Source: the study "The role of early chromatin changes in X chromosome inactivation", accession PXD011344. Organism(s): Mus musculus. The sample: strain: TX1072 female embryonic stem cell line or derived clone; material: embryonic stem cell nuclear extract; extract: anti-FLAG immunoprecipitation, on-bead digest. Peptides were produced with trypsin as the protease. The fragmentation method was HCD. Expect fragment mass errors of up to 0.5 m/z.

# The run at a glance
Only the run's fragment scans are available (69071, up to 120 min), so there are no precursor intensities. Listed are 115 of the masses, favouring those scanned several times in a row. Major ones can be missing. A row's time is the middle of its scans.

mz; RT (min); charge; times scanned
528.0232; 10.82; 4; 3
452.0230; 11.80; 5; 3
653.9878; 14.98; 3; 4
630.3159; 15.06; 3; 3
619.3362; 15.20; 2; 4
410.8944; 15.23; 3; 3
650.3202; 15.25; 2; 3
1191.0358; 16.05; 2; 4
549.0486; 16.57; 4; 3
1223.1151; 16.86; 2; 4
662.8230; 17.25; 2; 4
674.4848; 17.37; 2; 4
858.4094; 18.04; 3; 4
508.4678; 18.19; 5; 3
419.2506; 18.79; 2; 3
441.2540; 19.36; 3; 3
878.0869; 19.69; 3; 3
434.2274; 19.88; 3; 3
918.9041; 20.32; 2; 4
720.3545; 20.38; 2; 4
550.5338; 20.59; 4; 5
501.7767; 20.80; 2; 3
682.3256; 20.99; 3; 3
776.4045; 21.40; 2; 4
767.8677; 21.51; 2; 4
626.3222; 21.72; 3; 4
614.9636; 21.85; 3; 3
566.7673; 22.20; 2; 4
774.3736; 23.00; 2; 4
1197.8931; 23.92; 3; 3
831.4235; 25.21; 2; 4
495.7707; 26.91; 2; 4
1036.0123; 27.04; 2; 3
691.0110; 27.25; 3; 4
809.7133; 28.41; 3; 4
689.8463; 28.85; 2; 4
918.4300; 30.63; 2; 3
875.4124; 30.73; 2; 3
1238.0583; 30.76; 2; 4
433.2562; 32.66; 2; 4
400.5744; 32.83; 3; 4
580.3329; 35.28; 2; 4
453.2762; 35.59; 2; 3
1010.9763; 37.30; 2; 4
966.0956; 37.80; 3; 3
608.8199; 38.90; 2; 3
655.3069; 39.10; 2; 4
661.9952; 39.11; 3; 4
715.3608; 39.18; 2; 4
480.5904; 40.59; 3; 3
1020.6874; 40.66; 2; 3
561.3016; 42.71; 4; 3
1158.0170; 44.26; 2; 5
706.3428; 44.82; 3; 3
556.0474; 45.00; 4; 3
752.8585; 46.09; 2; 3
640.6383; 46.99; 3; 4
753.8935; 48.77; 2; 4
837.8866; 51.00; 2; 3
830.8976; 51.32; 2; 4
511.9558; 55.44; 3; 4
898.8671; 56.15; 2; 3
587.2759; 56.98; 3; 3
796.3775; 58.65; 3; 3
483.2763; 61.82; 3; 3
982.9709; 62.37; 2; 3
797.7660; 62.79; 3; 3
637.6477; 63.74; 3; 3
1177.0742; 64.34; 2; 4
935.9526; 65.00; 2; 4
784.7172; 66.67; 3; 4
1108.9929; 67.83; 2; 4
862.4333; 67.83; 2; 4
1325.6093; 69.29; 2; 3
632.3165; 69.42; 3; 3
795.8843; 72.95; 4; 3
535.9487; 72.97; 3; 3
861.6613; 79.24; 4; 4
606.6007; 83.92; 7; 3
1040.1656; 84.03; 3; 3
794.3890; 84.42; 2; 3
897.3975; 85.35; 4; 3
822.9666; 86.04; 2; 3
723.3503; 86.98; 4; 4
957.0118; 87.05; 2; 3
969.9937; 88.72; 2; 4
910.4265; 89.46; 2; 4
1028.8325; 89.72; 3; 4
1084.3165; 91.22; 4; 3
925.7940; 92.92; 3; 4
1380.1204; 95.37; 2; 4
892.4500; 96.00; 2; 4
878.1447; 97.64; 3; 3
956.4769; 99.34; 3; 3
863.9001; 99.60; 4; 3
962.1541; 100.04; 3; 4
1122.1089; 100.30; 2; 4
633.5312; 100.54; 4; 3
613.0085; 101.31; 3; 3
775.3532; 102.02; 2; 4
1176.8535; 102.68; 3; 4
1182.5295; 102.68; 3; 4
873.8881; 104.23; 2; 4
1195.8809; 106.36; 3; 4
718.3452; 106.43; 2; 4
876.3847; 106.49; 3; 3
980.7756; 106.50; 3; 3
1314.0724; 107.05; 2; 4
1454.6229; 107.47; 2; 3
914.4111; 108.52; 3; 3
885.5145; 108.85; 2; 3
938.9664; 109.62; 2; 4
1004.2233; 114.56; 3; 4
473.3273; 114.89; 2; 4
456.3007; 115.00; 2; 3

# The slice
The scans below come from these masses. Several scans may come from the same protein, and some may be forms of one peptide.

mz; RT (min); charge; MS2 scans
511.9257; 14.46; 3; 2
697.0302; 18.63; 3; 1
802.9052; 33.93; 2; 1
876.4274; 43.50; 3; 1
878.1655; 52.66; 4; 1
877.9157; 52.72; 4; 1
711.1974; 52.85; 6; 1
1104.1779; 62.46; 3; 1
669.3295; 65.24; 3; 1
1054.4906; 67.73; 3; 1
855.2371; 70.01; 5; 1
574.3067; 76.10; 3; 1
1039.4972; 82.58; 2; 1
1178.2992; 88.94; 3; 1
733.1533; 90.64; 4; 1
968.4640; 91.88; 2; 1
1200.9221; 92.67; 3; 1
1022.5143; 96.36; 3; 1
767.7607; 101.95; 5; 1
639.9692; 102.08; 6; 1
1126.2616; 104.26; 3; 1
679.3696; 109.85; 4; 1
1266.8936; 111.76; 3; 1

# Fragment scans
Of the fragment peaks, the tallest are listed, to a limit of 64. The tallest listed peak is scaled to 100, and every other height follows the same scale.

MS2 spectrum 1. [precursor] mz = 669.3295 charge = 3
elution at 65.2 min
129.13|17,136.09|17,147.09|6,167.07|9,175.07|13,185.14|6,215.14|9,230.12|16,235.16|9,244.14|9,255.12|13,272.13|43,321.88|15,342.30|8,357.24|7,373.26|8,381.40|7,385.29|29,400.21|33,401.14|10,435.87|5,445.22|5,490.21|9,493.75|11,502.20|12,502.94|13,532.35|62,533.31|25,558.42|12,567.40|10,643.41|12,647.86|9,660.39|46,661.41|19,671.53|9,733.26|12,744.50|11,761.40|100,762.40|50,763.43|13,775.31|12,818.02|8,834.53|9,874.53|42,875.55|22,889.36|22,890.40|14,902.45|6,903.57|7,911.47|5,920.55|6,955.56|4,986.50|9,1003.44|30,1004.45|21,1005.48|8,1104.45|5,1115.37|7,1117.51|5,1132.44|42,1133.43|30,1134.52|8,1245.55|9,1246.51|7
Assignments: y1 +R (175.07), y2 +P (272.13), y3 +L (385.29), y4 +F (532.35), y5 +Q (660.39), y6 +T (761.40), y6(2+) (381.40), y7 +L (874.53), y9 +NE (1117.51), b3 +VYH (400.21), b6 +PDY (775.31), b7 +N (889.36), b7(2+) (445.22), b8 +N (1003.44), b9 +E (1132.44), b10 +L (1245.55), y2-NH3 (255.12), y5-NH3 (643.41), y8-NH3 (986.50), b9-NH3 (1115.37), a2 (235.16), a9 (1104.45), b8(2+) or y8(2+) (502.20), immonium Y (136.09), b3 iso1 (401.14), y4 iso1 (533.31), y5 iso1 (661.41), y6 iso1 (762.40), y7 iso1 (875.55), b7 iso1 (890.40), b8 iso1 (1004.45), b9 iso1 (1133.43), b10 iso1 (1246.51)
Sequence: VYHPDYNNELTQFLPR [99%]
Source protein: PDZ domain-containing protein 11 (Pdzd11, Q9CZG9)

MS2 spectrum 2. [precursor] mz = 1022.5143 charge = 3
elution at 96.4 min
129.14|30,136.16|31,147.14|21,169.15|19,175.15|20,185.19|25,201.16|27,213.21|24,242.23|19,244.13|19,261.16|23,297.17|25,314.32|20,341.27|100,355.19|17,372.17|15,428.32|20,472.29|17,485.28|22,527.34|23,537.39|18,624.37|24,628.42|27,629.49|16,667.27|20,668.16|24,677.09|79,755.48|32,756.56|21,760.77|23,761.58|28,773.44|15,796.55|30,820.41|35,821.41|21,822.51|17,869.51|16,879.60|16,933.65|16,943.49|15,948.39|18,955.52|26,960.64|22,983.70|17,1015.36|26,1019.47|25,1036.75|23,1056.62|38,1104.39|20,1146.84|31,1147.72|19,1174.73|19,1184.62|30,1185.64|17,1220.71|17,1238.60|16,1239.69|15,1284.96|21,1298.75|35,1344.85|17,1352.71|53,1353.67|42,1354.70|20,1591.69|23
Assignments: y1 +K (147.14), y2 +N (261.16), y4 +YL (537.39), y5 +S (624.37), y6 +M (755.48), y8 +SI (955.52), y9 +T (1056.62), y10 +Q (1184.62), y11(2+) +A (628.42), y12 +P (1352.71), y12(2+) (677.09), b2 +SL (201.16), b3 +L (314.32), b4 +N (428.32), b5 +V (527.34), b10 (1174.73), b13(2+) +QQD (773.44), y1-H2O (129.14), y2-NH3 (244.13), y11-NH3 (1238.60), immonium Y (136.16), y10 iso1 (1185.64), y11-NH3 iso1 (1239.69), y12 iso1 (1353.67)
Sequence: SLLNVYDQQLQQDPAPAQTSIMSYLNK [99%]
Source protein: Coiled-coil domain-containing protein 14 (Ccdc14, Q8K2J4)

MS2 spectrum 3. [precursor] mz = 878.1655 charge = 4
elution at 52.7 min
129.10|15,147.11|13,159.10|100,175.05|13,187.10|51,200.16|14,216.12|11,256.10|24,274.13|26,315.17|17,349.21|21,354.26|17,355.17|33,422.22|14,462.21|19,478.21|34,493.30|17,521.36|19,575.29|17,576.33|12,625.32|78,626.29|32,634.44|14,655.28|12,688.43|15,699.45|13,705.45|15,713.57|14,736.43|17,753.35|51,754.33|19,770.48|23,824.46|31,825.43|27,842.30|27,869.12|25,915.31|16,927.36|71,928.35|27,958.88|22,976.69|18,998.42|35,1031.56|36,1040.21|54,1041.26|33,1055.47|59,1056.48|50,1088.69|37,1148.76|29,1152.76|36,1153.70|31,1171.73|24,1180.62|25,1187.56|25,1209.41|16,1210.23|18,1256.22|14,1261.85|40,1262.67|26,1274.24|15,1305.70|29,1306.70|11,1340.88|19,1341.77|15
Assignments: y3 +SSR (349.21), y4 +E (478.21), y5 +F (625.32), y6 +Q (753.35), y7 +A (824.46), y8 +C (927.36), y9 +A (998.42), y10 +G (1055.47), y19(2+) (1031.56), y21(2+) +PH (1148.76), y23(2+) +PE (1261.85), y25(2+) +AS (1340.88), b2 +SV (187.10), b3 +S (274.13), b24(2+) (1256.22), b3-H2O (256.10), b4-H2O (355.17), a2 (159.10), y1 or y3(2+) (175.05), y5 iso1 (626.29), y6 iso1 (754.33), y8 iso1 (928.35), y10 iso1 (1056.48)
Sequence: SVSVQTNLASPEPHLHPSQSEDLGACAQFESSR with an M+1 precursor [85%]
Source protein: Rho GTPase-activating protein 39 (Arhgap39, P59281)

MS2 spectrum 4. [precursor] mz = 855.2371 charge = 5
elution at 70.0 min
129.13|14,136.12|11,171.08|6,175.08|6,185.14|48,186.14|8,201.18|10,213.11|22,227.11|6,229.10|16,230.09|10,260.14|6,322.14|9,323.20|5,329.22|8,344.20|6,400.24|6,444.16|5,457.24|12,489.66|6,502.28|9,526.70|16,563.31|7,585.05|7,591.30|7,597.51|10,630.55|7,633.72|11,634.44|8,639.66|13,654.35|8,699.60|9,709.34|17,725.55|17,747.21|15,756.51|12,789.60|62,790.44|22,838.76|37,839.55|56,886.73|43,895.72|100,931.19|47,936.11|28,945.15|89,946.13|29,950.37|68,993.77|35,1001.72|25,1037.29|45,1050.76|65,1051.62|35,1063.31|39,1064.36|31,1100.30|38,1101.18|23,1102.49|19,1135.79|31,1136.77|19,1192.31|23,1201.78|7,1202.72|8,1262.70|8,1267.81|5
Assignments: y2 +LK (260.14), y4 +EI (502.28), y8(2+) (444.16), y15(2+) (886.73), y17(2+) +DV (993.77), y18(2+) +N (1050.76), y19(2+) +V (1100.30), y20(2+) +A (1135.79), b2 +VI (213.11), b17(2+) (895.72), b18(2+) +V (945.15), b19(2+) +L (1001.72), b20(2+) +A (1037.29), y1-H2O (129.13), y6-H2O (654.35), b11-NH3 (1102.49), a2 (185.14), y16(2+) or b18-H2O(2+) (936.11)
Sequence: VIPDSDAHRAGLQEGDQVLAVNDVDFQDIEHSKAVEILK with an M+1 precursor [75%]
Source protein: PDZ domain-containing protein 11 (Pdzd11, Q9CZG9), if the peptide is right

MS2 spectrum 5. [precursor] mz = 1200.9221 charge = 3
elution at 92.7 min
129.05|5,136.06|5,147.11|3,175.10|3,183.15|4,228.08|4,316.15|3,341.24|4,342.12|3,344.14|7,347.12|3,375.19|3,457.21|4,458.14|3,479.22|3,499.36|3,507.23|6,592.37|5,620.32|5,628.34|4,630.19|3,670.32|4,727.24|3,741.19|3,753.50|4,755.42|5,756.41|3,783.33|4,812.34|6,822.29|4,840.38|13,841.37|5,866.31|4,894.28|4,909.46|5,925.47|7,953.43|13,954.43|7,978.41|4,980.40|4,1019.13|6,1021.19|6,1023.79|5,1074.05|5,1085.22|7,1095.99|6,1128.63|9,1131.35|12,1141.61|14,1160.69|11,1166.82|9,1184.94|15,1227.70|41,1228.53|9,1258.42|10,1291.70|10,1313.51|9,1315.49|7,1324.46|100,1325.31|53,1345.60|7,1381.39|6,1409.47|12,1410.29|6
Assignments: y1 +K (147.11), y3 +VT (347.12), y8 (866.31), y9 +N (980.40), y22(2+) (1131.35), y23(2+) +A (1166.82), y26(2+) +PFA (1324.46), y28(2+) +GI (1409.47), b4 (457.21), b5 +Y (620.32), b6 +Y (783.33), b7 +G (840.38), b8 +I (953.43), y1-H2O (129.05), b7-H2O (822.29), a2 (183.15), immonium Y (136.06), b7 iso1 (841.37), b8 iso1 (954.43)
Sequence: LPMDYYGIPFAAPTALASRDGNLANNPYSGDVTK with an M+1 precursor [70%] / LPMDYYGIPFAAPTALASRDGNLAN[+0.9840]NPYSGDVTK [10%]
The 1 Da shift has two readings: isotope or deamidation.
Source protein: Ubiquitin-associated protein 2 (Ubap2, Q91VX2)

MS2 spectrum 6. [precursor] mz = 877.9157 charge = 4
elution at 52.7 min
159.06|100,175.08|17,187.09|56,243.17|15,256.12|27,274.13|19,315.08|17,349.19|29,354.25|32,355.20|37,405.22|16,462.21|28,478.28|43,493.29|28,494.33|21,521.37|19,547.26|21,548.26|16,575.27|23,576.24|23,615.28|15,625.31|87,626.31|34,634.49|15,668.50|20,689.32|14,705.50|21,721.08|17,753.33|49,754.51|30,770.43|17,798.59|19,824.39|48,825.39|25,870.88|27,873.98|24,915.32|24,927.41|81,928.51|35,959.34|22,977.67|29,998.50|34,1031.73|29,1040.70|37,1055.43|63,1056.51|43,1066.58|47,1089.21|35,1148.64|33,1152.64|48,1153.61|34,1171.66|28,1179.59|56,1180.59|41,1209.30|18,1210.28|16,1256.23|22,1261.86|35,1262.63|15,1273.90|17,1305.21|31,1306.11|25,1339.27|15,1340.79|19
Assignments: y1 +R (175.08), y3 +SS (349.19), y4 +E (478.28), y5 +F (625.31), y6 +Q (753.33), y7 +A (824.39), y8 +C (927.41), y9 +A (998.50), y10 +G (1055.43), y19(2+) (1031.73), y21(2+) +PH (1148.64), y23(2+) +PE (1261.86), y24(2+) +S (1305.21), y25(2+) +A (1340.79), b2 +SV (187.09), b3 +S (274.13), b24(2+) (1256.23), b3-H2O (256.12), b4-H2O (355.20), b11-H2O (1066.58), a2 (159.06), y5 iso1 (626.31), y6 iso1 (754.51), y7 iso1 (825.39), y8 iso1 (928.51), y10 iso1 (1056.51)
Sequence: SVSVQTNLASPEPHLHPSQSEDLGACAQFESSR [99%]
Source protein: Rho GTPase-activating protein 39 (Arhgap39, P59281)

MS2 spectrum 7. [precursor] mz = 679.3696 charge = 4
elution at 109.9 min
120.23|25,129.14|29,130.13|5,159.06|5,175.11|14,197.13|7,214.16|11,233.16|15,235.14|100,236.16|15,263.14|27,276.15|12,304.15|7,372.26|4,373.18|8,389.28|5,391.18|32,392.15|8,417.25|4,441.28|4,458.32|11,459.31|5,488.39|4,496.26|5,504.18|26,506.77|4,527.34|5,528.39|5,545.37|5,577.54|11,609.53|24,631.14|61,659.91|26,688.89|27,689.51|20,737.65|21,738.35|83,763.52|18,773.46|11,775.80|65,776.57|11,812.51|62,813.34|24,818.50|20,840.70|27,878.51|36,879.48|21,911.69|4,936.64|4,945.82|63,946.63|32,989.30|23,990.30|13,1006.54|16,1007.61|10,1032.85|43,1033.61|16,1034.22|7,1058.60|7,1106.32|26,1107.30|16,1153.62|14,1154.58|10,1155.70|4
Assignments: y1 +R (175.11), y4 +GLL (458.32), y7 +SAF (763.52), y8 +D (878.51), y9 +K (1006.54), y10 +F (1153.62), y10(2+) (577.54), y15(2+) (840.70), y17(2+) +PL (945.82), y17(3+) (631.14), y18(2+) +S (989.30), y19(2+) +S (1032.85), y19(3+) (688.89), y20(2+) +F (1106.32), y21(3+) +L (775.80), y22(3+) +Q (818.50), b2 +DF (263.14), b3 +Q (391.18), b4 +L (504.18), b6 +FS (738.35), y4-NH3 (441.28), y17-H2O(2+) (936.64), b3-H2O (373.18), a2 (235.14), immonium F (120.23), b3 iso1 (392.15), y8 iso1 (879.48), y9 iso1 (1007.61), y10 iso1 (1154.58)
Sequence: DFQLFSSPLGKDLLFKDSAFGLLR [99%]
Source protein: Serotransferrin (Tf, Q921I1)

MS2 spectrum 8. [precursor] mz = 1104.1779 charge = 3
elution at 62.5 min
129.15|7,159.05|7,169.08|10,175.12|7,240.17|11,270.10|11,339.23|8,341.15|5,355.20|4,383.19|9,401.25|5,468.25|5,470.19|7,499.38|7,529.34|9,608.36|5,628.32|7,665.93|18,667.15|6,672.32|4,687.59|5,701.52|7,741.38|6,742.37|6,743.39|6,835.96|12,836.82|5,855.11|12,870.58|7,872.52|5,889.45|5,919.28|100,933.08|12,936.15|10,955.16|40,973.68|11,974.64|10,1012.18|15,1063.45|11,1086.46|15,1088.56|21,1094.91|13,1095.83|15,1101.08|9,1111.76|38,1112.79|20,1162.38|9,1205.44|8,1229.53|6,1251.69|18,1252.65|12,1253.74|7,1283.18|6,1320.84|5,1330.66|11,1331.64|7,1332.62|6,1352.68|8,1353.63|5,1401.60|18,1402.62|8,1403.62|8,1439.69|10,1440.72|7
Assignments: y1 +R (175.12), y3 +LL (401.25), y4 +Q (529.34), y5 +V (628.32), y7 +ED (872.52), y8 +T (973.68), y9 +D (1088.56), y10 +Y (1251.69), y11 +T (1352.68), y12 +S (1439.69), y17(2+) (955.16), b2 +AP (169.08), b3 +A (240.17), b4 +V (339.23), b11 (1086.46), b12(2+) +E (608.36), b13 +D (1330.66), b13(2+) (665.93), b14 +A (1401.60), b14(2+) (701.52), b17(2+) +PGD (835.96), b19(2+) +LS (936.15), b22(2+) +STY (1111.76), y3-H2O (383.19), y10 iso1 (1252.65), b13 iso1 (1331.64), y11 iso1 (1353.63), b14 iso1 (1402.62), y12 iso1 (1440.72)
Sequence: APAVCSSRNEAEDAPGDLSSTYDTEDVQLLR with an M+1 precursor [99%]
Source protein: Coiled-coil domain-containing protein 14 (Ccdc14, Q8K2J4)

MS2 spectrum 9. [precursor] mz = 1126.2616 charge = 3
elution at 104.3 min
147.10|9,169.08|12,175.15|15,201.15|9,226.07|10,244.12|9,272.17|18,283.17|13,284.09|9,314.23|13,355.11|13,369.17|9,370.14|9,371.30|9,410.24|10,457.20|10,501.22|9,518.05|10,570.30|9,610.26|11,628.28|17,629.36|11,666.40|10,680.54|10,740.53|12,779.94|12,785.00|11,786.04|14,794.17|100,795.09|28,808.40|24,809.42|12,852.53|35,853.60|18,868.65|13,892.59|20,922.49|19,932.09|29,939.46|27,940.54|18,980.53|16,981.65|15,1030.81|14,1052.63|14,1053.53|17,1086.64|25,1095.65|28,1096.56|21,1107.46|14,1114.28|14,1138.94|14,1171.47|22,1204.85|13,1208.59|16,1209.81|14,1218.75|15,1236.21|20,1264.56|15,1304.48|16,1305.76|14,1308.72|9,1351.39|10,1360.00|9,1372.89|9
Assignments: y1 +R (175.15), y2 +P (272.17), y4 +GQ (457.20), y5 +I (570.30), y8 +PAN (852.53), y9 +S (939.46), y10 +F (1086.64), y12 +SM (1304.48), y15(2+) +PGQ (794.17), b3 +QAN (314.23), b7 (740.53), b8 +Q (868.65), b10 +SP (1052.63), b12 +LV (1264.56), y6-H2O (666.40), y9-NH3 (922.49), b4-NH3 (410.24), b6-NH3 (610.26), y8 iso1 (853.60), y9 iso1 (940.54)
Sequence: QANISLLQSPLVGATTPVPGQSMFSPANIGQPR [90%]
Source protein: Nucleoporin NUP35 (Nup35, Q8R4R6)

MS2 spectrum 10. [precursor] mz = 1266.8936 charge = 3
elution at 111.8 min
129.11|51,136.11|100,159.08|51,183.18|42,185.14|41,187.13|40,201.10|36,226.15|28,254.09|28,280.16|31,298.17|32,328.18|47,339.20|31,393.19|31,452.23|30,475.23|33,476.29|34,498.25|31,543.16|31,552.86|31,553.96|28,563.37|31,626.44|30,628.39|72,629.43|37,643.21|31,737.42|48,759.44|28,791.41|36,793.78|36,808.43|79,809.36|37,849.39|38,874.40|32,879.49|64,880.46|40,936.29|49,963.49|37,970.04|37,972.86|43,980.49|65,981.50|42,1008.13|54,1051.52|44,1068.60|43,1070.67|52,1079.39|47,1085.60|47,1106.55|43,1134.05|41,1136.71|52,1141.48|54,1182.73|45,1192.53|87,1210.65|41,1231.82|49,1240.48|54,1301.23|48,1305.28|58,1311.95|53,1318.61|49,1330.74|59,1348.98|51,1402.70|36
Assignments: none
Sequence: no confident match

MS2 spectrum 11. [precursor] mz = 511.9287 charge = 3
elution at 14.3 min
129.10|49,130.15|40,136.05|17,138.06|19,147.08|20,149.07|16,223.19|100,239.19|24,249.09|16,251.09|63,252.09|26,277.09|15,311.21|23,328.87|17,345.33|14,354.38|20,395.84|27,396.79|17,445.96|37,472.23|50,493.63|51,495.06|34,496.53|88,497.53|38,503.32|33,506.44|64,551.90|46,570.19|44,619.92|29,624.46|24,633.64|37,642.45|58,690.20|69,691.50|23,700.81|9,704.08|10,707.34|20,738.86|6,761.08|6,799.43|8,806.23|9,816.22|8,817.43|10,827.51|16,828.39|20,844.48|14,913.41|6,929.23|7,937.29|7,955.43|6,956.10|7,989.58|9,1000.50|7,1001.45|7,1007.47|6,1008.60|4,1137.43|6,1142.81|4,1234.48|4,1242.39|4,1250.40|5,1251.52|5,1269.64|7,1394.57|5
Assignments: y1 +K (147.08), y5 (570.19), y6 +H (707.34), y6(2+) (354.38), y7 +H (844.48), y8 +Y (1007.47), y10(2+) +YL (642.45), b2 +HI (251.09), b5 +YLY (690.20), b6 +H (827.51), b10 (1250.40), y1-H2O (129.10), a2 (223.19), immonium Y (136.05), y8 iso1 (1008.60)
Sequence: HIYLYHHTQGHK [99%]
Source protein: DNA polymerase epsilon catalytic subunit A (Pole, Q9WVF7)

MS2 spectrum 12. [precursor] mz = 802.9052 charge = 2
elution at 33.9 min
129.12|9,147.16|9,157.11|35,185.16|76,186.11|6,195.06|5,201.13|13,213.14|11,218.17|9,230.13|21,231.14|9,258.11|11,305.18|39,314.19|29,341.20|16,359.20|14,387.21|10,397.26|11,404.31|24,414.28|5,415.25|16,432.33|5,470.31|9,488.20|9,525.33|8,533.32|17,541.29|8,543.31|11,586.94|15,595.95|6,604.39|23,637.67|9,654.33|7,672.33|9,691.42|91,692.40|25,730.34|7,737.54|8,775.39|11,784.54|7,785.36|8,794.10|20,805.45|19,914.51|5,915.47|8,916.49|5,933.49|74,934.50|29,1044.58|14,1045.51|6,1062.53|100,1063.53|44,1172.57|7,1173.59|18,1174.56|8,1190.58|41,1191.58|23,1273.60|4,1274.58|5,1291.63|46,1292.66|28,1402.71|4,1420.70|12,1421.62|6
Assignments: y1 +K (147.16), y2 +A (218.17), y3 +S (305.18), y4 +V (404.31), y5 +E (533.32), y6 +A (604.39), y7 +S (691.42), y9 +EI (933.49), y10 +E (1062.53), y11 +Q (1190.58), y11(2+) (595.95), y12 +T (1291.63), y13 +E (1420.70), b2 +LA (185.16), b3 +E (314.19), b4 +T (415.25), b5 +Q (543.31), b6 +E (672.33), b8 +EI (914.51), y1-H2O (129.12), y2-NH3 (201.13), y9-H2O (915.47), y11-H2O (1172.57), y11-H2O(2+) (586.94), y12-H2O (1273.60), y12-NH3 (1274.58), y13-H2O (1402.71), y14-H2O(2+) (737.54), b4-H2O (397.26), b5-H2O (525.33), b6-H2O (654.33), a2 (157.11), a4 or y4-NH3 (387.21), y10-H2O or a10 (1044.58), y11-NH3 or a11 (1173.59), precursor-H2O(2+) (794.10), y7 iso1 (692.40), y9 iso1 (934.50), y10 iso1 (1063.53), y11 iso1 (1191.58), y12 iso1 (1292.66), y13 iso1 (1421.62)
Sequence: LAETQEEISAEVSAK [99%]
Source protein: Putative RNA-binding protein Luc7-like 1 (Luc7l, Q9CYI4)

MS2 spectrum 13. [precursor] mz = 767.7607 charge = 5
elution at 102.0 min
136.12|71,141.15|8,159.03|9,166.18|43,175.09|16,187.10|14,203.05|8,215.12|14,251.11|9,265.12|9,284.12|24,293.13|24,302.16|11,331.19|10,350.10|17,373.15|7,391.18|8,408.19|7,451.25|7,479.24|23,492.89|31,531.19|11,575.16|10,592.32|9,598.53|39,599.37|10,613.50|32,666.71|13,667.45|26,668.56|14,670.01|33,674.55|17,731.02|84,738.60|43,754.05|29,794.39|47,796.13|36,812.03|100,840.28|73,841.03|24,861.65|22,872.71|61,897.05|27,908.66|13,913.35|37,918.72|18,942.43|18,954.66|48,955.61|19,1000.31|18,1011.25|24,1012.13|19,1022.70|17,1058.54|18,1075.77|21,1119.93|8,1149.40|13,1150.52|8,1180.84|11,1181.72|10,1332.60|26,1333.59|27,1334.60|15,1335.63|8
Assignments: y1 +R (175.09), y2 +R (331.19), y2(2+) (166.18), y10(2+) (613.50), y11(2+) +L (670.01), y12(2+) +H (738.60), y13(2+) +D (796.13), y14(2+) +M (861.65), y15(2+) +A (897.05), y16(2+) +D (954.66), y17(2+) +L (1011.25), y17(3+) (674.55), y18(2+) +E (1075.77), y19(2+) +F (1149.40), y26(3+) (1058.54), y28(3+) +IA (1119.93), b2 +AD (187.10), b3 +Y (350.10), b4 +E (479.24), b5 +I (592.32), b20(2+) (1180.84), y4-H2O (531.19), a2 (159.03), a4 (451.25), immonium Y (136.12)
Sequence: ADYEIASKERDLFFELDAMDHLESFIAECDRR [99%]
Source protein: Putative RNA-binding protein Luc7-like 1 (Luc7l, Q9CYI4)

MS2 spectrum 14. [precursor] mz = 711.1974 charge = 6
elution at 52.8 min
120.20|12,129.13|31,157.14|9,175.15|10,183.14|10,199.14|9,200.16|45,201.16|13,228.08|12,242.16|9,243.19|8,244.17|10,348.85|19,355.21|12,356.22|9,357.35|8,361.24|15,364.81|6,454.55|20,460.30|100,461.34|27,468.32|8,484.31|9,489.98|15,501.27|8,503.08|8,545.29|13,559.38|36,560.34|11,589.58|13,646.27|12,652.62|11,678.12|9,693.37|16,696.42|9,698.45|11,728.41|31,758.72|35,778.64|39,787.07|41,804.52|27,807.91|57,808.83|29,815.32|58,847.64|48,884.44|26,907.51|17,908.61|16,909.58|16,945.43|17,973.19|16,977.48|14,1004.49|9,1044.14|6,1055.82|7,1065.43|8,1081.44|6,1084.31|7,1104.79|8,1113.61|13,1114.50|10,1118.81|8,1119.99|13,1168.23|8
Assignments: y1 +R (175.15), y3 +VS (361.24), y4 +V (460.30), y5 +V (559.38), y6 +H (696.42), y6(2+) (348.85), y8 +PN (907.51), y8(2+) (454.55), y9(2+) +A (489.98), y11(2+) +AQ (589.58), y27(3+) (977.48), b2 +NL (228.08), b4 +KQ (484.31), b6 +ED (728.41), b6(2+) (364.81), b8 +FE (1004.49), b8(2+) (503.08), y1-H2O (157.14), y2-H2O (244.17), a2 (200.16), immonium F (120.20), y4 iso1 (461.34), y5 iso1 (560.34)
Sequence: NLKQEDFELLCPDGTRKPVKDFASCHLAQAPNHVVVSR [90%]
Source protein: Serotransferrin (Tf, Q921I1)

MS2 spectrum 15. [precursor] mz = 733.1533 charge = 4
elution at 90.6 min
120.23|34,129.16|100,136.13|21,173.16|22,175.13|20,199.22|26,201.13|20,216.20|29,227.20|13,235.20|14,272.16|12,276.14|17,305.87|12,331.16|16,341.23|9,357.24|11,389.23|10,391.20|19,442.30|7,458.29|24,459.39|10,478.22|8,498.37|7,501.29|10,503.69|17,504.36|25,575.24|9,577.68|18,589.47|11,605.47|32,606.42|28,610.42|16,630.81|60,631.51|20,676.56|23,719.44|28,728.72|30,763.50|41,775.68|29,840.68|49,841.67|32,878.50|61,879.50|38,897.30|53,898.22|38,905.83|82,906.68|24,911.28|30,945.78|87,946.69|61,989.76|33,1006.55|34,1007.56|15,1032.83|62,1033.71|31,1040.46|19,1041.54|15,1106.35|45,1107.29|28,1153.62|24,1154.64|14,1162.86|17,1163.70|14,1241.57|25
Relative to scan 7, this peptide measures about 215.13 Da heavier. The peaks in common include scan 7's y8, y9, y10, y15(2+), y17(2+), y17(3+), y19(2+) and y20(2+). Shifted by that mass: scan 7's b2 to 478.22 (b4 here), b4 to 719.44 (b6 here).
Assignments: y1 +R (175.13), y4 +GLL (458.29), y5 +F (605.47), y6 +A (676.56), y7 +S (763.50), y8 +D (878.50), y9 +K (1006.55), y10 +F (1153.62), y15(2+) (840.68), y16(2+) +L (897.30), y17(2+) +P (945.78), y17(3+) (630.81), y19(2+) +SS (1032.83), y20(2+) +F (1106.35), y21(2+) +L (1162.86), y24(3+) +DFQ (905.83), b2 +SK (216.20), b3 +D (331.16), b4 +F (478.22), b6 +QL (719.44), b9 +FSS (1040.46), b2-NH3 (199.22), precursor-H2O(4+) (728.72), immonium F (120.23), y8 iso1 (879.50), y9 iso1 (1007.56), b9 iso1 (1041.54), y10 iso1 (1154.64)
Sequence: SKDFQLFSSPLGKDLLFKDSAFGLLR [99%]
Source protein: Serotransferrin (Tf, Q921I1)

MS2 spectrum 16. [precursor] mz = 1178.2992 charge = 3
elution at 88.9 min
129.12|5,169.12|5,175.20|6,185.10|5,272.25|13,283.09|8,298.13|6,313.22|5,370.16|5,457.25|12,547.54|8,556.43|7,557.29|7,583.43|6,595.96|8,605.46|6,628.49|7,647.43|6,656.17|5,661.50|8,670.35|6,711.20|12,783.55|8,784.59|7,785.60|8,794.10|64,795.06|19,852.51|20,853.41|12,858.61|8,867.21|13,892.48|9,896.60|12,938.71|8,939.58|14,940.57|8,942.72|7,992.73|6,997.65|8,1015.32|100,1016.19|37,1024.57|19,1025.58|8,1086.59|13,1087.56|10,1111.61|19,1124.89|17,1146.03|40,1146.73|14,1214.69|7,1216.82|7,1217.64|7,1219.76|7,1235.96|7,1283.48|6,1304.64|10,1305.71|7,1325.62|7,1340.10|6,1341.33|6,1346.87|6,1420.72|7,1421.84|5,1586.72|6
Against scan 9, the neutral mass is about 156.11 Da heavier. Recurring here: scan 9's y1, y2, y4, y8, y9, y10, y12 and y15(2+). Moved by the same mass: scan 9's b7 to 896.60 (b8 here), b8 to 1024.57 (b9 here), b12 to 1420.72 (b13 here).
Assignments: y1 +R (175.20), y2 +P (272.25), y4 +GQ (457.25), y8 (852.51), y9 +S (939.58), y10 +F (1086.59), y11 +M (1217.64), y12 +S (1304.64), y15 +PGQ (1586.72), y15(2+) (794.10), y18(2+) +TPV (942.72), b5 (583.43), b6 +S (670.35), b7 +L (783.55), b8 +L (896.60), b9 +Q (1024.57), b10 +S (1111.61), b10(2+) (556.43), b12(2+) +PL (661.50), b13 +V (1420.72), b13(2+) (711.20), b26(2+) (1341.33), b11-H2O(2+) (595.96), b17-H2O(2+) (867.21), a1 (129.12), y8 iso1 (853.41), y9 iso1 (940.57), b9 iso1 (1025.58), y10 iso1 (1087.56), y12 iso1 (1305.71), b13 iso1 (1421.84)
Sequence: RQANISLLQSPLVGATTPVPGQSMFSPANIGQPR [99%]
Source protein: Nucleoporin NUP35 (Nup35, Q8R4R6)

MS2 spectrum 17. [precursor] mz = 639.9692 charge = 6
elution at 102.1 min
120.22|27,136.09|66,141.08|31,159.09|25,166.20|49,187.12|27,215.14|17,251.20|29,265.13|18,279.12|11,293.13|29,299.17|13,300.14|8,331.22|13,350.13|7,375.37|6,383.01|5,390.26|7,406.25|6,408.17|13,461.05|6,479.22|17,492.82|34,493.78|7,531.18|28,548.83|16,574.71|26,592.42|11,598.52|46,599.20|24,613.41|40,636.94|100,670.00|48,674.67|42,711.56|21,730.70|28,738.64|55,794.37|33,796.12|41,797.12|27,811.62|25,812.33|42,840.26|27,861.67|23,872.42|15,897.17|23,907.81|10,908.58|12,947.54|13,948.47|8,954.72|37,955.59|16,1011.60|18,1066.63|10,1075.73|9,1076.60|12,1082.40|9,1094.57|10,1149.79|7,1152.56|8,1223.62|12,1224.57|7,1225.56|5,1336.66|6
Same neutral mass as scan 13, at another charge and at about the same time. Shared peaks include that scan's y11(2+), y12(2+), y13(2+), y14(2+), y15(2+), y16(2+), y17(3+) and y18(2+).
Assignments: y2 +RR (331.22), y2(2+) (166.20), y6(2+) (375.37), y9(2+) +SFI (548.83), y10(2+) +E (613.41), y11(2+) +L (670.00), y12(2+) +H (738.64), y13(2+) +D (796.12), y14(2+) +M (861.67), y15(2+) +A (897.17), y16(2+) +D (954.72), y17(3+) +L (674.67), y18(2+) +E (1075.73), y22(2+) (1336.66), b2 +AD (187.12), b3 +Y (350.13), b4 +E (479.22), b5 +I (592.42), y4-H2O (531.18), y18-H2O(2+) (1066.63), b4-H2O (461.05), a2 (159.09), b15(2+) or b23-H2O(3+) (907.81), immonium F (120.22), immonium Y (136.09)
Sequence: ADYEIASKERDLFFELDAMDHLESFIAECDRR [99%]
Source protein: Putative RNA-binding protein Luc7-like 1 (Luc7l, Q9CYI4)

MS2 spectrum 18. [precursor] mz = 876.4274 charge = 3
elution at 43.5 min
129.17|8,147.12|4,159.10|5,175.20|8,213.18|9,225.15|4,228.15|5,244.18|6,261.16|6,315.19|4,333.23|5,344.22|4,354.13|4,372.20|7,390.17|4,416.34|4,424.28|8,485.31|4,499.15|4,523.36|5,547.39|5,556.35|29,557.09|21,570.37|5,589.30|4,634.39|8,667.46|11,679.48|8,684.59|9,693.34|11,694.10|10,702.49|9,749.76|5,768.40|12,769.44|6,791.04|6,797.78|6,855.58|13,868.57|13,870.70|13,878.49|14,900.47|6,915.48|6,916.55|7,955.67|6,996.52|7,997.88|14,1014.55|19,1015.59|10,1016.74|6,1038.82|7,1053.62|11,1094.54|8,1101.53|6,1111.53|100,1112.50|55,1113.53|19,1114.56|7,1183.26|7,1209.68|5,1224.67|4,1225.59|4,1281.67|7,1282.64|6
Assignments: y1 +K (147.12), y2 +N (261.16), y3 +Y (424.28), y4 +V (523.36), y6 +GS (667.46), y7 +T (768.40), y10 +PDM (1111.53), y10(2+) (556.35), y11 +L (1224.67), y12 +G (1281.67), y18(2+) (900.47), b4 (333.23), b5 +G (390.17), b11 (915.48), b13 +VS (1101.53), b17(2+) (702.49), y1-H2O (129.17), y10-NH3 (1094.54), b3-H2O (228.15), b4-H2O (315.19), b5-H2O (372.20), b17-H2O(2+) (693.34), b12 or y9 (1014.55), precursor-H2O(3+) (870.70), y7 iso1 (769.44), y10 iso1 (1112.50), y12 iso1 (1282.64)
Sequence: STGSGPGKGVSVSSGTGLPDMTGSVYNK [99%]
Source protein: Ubiquitin-associated protein 2 (Ubap2, Q91VX2)

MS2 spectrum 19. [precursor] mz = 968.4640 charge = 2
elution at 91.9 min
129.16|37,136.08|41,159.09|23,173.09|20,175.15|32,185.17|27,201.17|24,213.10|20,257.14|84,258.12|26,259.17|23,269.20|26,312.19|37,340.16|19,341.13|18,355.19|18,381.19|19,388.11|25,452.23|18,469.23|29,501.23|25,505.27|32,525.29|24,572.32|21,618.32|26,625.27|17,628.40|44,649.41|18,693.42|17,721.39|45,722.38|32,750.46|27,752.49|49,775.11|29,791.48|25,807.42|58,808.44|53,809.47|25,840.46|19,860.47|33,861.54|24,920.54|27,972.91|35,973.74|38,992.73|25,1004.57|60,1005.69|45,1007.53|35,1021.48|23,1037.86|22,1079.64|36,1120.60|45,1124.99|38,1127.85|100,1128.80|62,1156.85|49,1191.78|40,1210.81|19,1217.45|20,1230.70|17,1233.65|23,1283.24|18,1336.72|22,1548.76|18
Assignments: y1 +R (175.15), y4 +SEN (505.27), y5 +I (618.32), y7 +EL (860.47), y8 +F (1007.53), y9 +L (1120.60), y10(2+) +E (625.27), y11 +S (1336.72), y13 +PD (1548.76), y13(2+) (775.11), y14(2+) +M (840.46), b3 +AAN (257.14), b4 +M (388.11), a6 (572.32)
Sequence: AANMPDSELFELISENR [95%]
Source protein: DNA polymerase epsilon catalytic subunit A (Pole, Q9WVF7)

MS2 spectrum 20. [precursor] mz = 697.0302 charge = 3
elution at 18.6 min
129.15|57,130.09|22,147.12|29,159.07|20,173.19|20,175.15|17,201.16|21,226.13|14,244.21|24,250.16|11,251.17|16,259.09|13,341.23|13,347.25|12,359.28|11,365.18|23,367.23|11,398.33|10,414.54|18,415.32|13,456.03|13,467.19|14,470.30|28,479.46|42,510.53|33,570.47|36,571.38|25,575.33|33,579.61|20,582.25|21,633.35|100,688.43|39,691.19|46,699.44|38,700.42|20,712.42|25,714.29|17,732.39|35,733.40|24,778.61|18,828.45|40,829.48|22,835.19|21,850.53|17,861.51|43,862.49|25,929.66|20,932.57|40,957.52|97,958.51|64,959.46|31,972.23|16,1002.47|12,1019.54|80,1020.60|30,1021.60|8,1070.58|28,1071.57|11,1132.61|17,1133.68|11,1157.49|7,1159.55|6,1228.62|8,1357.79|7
Assignments: y1 +K (147.12), y3 +AE (347.25), y6 +SAK (633.35), y7 +V (732.39), y8 +E (861.51), y9 +A (932.57), y9(2+) (467.19), y10 +S (1019.54), y10(2+) (510.53), y11 +I (1132.61), b3 +RLA (341.23), b4 +E (470.30), b6 +TQ (699.44), b7 +E (828.45), b8 +E (957.52), b8(2+) (479.46), b9 +I (1070.58), b10 +S (1157.49), b10(2+) (579.61), b11 +A (1228.62), b12 +E (1357.79), b18(2+) (972.23), y2-NH3 (259.09), b10-H2O(2+) (570.47), a1 or y1-H2O (129.15), precursor-H2O(3+) (691.19), b6 iso1 (700.42), b7 iso1 (829.48), y8 iso1 (862.49), b8 iso1 (958.51), y10 iso1 (1020.60), b9 iso1 (1071.57), y11 iso1 (1133.68)
Sequence: RLAETQEEISAEVSAKAEK [99%]
Source protein: Putative RNA-binding protein Luc7-like 1 (Luc7l, Q9CYI4)

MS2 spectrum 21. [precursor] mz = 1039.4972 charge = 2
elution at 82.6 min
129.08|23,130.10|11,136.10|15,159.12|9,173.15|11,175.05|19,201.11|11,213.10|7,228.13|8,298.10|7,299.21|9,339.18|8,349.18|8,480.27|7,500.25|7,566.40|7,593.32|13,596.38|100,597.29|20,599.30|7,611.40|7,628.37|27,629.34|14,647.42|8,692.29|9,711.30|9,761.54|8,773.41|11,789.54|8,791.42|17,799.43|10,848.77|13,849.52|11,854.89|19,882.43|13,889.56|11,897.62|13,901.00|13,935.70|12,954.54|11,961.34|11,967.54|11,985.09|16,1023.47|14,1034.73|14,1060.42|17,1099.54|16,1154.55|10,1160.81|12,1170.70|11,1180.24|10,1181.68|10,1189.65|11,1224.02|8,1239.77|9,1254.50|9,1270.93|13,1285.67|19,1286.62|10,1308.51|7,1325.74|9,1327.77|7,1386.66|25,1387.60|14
Assignments: y1 +R (175.05), y6 (596.38), y7 +D (711.30), y8 +W (897.62), y10 +CV (1099.54), y12 +GE (1285.67), y13 +T (1386.66), b4 (480.27), b5 +L (593.32), b6 +V (692.29), b11 (1181.68), immonium Y (136.10), immonium W (159.12), y6 iso1 (597.29), y12 iso1 (1286.62), y13 iso1 (1387.60)
Sequence: MYANLVTGECVWDPPAGVR [99%]
Source protein: Rho GTPase-activating protein 39 (Arhgap39, P59281)

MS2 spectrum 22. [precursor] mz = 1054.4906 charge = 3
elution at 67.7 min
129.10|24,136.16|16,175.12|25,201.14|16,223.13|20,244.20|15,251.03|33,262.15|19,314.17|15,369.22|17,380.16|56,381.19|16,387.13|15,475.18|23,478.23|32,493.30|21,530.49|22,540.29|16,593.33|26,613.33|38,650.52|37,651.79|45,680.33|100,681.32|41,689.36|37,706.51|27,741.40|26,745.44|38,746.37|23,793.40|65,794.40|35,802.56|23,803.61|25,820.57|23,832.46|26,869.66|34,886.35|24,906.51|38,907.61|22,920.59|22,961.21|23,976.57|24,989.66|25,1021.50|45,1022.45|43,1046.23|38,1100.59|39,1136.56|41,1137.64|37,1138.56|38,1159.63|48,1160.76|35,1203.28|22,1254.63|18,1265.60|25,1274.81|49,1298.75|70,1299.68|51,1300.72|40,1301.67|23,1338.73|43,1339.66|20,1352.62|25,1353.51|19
Assignments: y1 +R (175.12), y2 +S (262.15), y4 +SE (478.23), y5 +D (593.33), y6 +S (680.33), y7 +L (793.40), y8 +L (906.51), y9 +D (1021.50), y10 +D (1136.56), y11 +E (1265.60), y12 +S (1352.62), b7 (745.44), b8 +S (832.46), b14 (1338.73), y2-H2O (244.20), a1 (129.10), y6 iso1 (681.32), b7 iso1 (746.37), y7 iso1 (794.40), y8 iso1 (907.61), b14 iso1 (1339.66), y12 iso1 (1353.51)
Sequence: RLSTSSLSSTGSSSLLEDSEDDLLSDSESR with an M+1 precursor [85%]
Source protein: Inositol-trisphosphate 3-kinase A (Itpka, Q8R071)

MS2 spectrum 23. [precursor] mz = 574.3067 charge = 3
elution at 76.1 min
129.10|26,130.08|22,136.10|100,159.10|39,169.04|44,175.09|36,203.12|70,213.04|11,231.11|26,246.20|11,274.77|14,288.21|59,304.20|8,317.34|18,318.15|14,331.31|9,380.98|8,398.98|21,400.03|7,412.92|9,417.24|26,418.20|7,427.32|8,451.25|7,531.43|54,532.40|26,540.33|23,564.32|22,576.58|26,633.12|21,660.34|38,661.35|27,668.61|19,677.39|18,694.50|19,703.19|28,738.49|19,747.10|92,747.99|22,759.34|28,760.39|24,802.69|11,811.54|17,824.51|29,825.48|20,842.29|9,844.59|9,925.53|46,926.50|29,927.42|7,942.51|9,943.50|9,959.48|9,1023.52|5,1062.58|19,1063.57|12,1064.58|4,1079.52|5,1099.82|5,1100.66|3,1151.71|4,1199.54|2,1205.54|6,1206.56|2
Assignments: none
Sequence: unknown

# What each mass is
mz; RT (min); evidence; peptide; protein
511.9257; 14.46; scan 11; HIYLYHHTQGHK; Pole
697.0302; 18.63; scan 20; RLAETQEEISAEVSAKAEK; Luc7l
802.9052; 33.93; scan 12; LAETQEEISAEVSAK; Luc7l
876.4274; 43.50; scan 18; STGSGPGKGVSVSSGTGLPDMTGSVYNK; Ubap2
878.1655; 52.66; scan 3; SVSVQTNLASPEPHLHPSQSEDLGACAQFESSR with an M+1 precursor; Arhgap39
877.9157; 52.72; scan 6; SVSVQTNLASPEPHLHPSQSEDLGACAQFESSR; Arhgap39
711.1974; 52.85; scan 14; NLKQEDFELLCPDGTRKPVKDFASCHLAQAPNHVVVSR; Tf
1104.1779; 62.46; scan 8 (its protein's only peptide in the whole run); APAVCSSRNEAEDAPGDLSSTYDTEDVQLLR with an M+1 precursor; Ccdc14 (rests on one peptide)
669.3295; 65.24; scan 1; VYHPDYNNELTQFLPR; Pdzd11
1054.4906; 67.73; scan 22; RLSTSSLSSTGSSSLLEDSEDDLLSDSESR with an M+1 precursor; Itpka
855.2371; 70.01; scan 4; VIPDSDAHRAGLQEGDQVLAVNDVDFQDIEHSKAVEILK with an M+1 precursor (uncertain); Pdzd11, if the peptide is right
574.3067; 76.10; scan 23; not assigned; -
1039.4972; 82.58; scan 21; MYANLVTGECVWDPPAGVR; Arhgap39
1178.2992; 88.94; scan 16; RQANISLLQSPLVGATTPVPGQSMFSPANIGQPR; Nup35
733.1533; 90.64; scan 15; SKDFQLFSSPLGKDLLFKDSAFGLLR; Tf
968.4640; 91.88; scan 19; AANMPDSELFELISENR; Pole
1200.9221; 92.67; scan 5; LPMDYYGIPFAAPTALASRDGNLANNPYSGDVTK with an M+1 precursor (uncertain); Ubap2
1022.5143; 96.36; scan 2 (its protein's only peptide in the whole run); SLLNVYDQQLQQDPAPAQTSIMSYLNK; Ccdc14 (rests on one peptide)
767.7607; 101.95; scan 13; ADYEIASKERDLFFELDAMDHLESFIAECDRR; Luc7l
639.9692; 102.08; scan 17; ADYEIASKERDLFFELDAMDHLESFIAECDRR; Luc7l
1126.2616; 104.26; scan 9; QANISLLQSPLVGATTPVPGQSMFSPANIGQPR; Nup35
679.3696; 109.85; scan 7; DFQLFSSPLGKDLLFKDSAFGLLR; Tf
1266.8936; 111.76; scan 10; not assigned; -

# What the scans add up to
- Scans 2 and 8: 2 peptides of Coiled-coil domain-containing protein 14 (Ccdc14, Q8K2J4). These scans cover residues 656-682 and 809-839 of its 934 residues.
- Scans 3, 6 and 21: 2 peptides of Rho GTPase-activating protein 39 (Arhgap39, P59281). These scans cover residues 42-60 and 628-660 of its 1107 residues.
- Scans 5 and 18: 2 peptides of Ubiquitin-associated protein 2 (Ubap2, Q91VX2). These scans cover residues 849-882 and 1008-1035 of its 1132 residues.
- Scans 7, 14 and 15: 3 peptides of Serotransferrin (Tf, Q921I1). These scans cover residues 298-323 and 573-610 of its 697 residues.
- Scans 9 and 16: 2 peptides of Nucleoporin NUP35 (Nup35, Q8R4R6). These scans cover residues 112-145 of its 325 residues.
- Scans 11 and 19: 2 peptides of DNA polymerase epsilon catalytic subunit A (Pole, Q9WVF7). These scans cover residues 1021-1037 and 1485-1496 of its 2283 residues.
- Scans 12, 13, 17 and 20: 3 peptides of Putative RNA-binding protein Luc7-like 1 (Luc7l, Q9CYI4). These scans cover residues 69-100 and 107-125 of its 371 residues.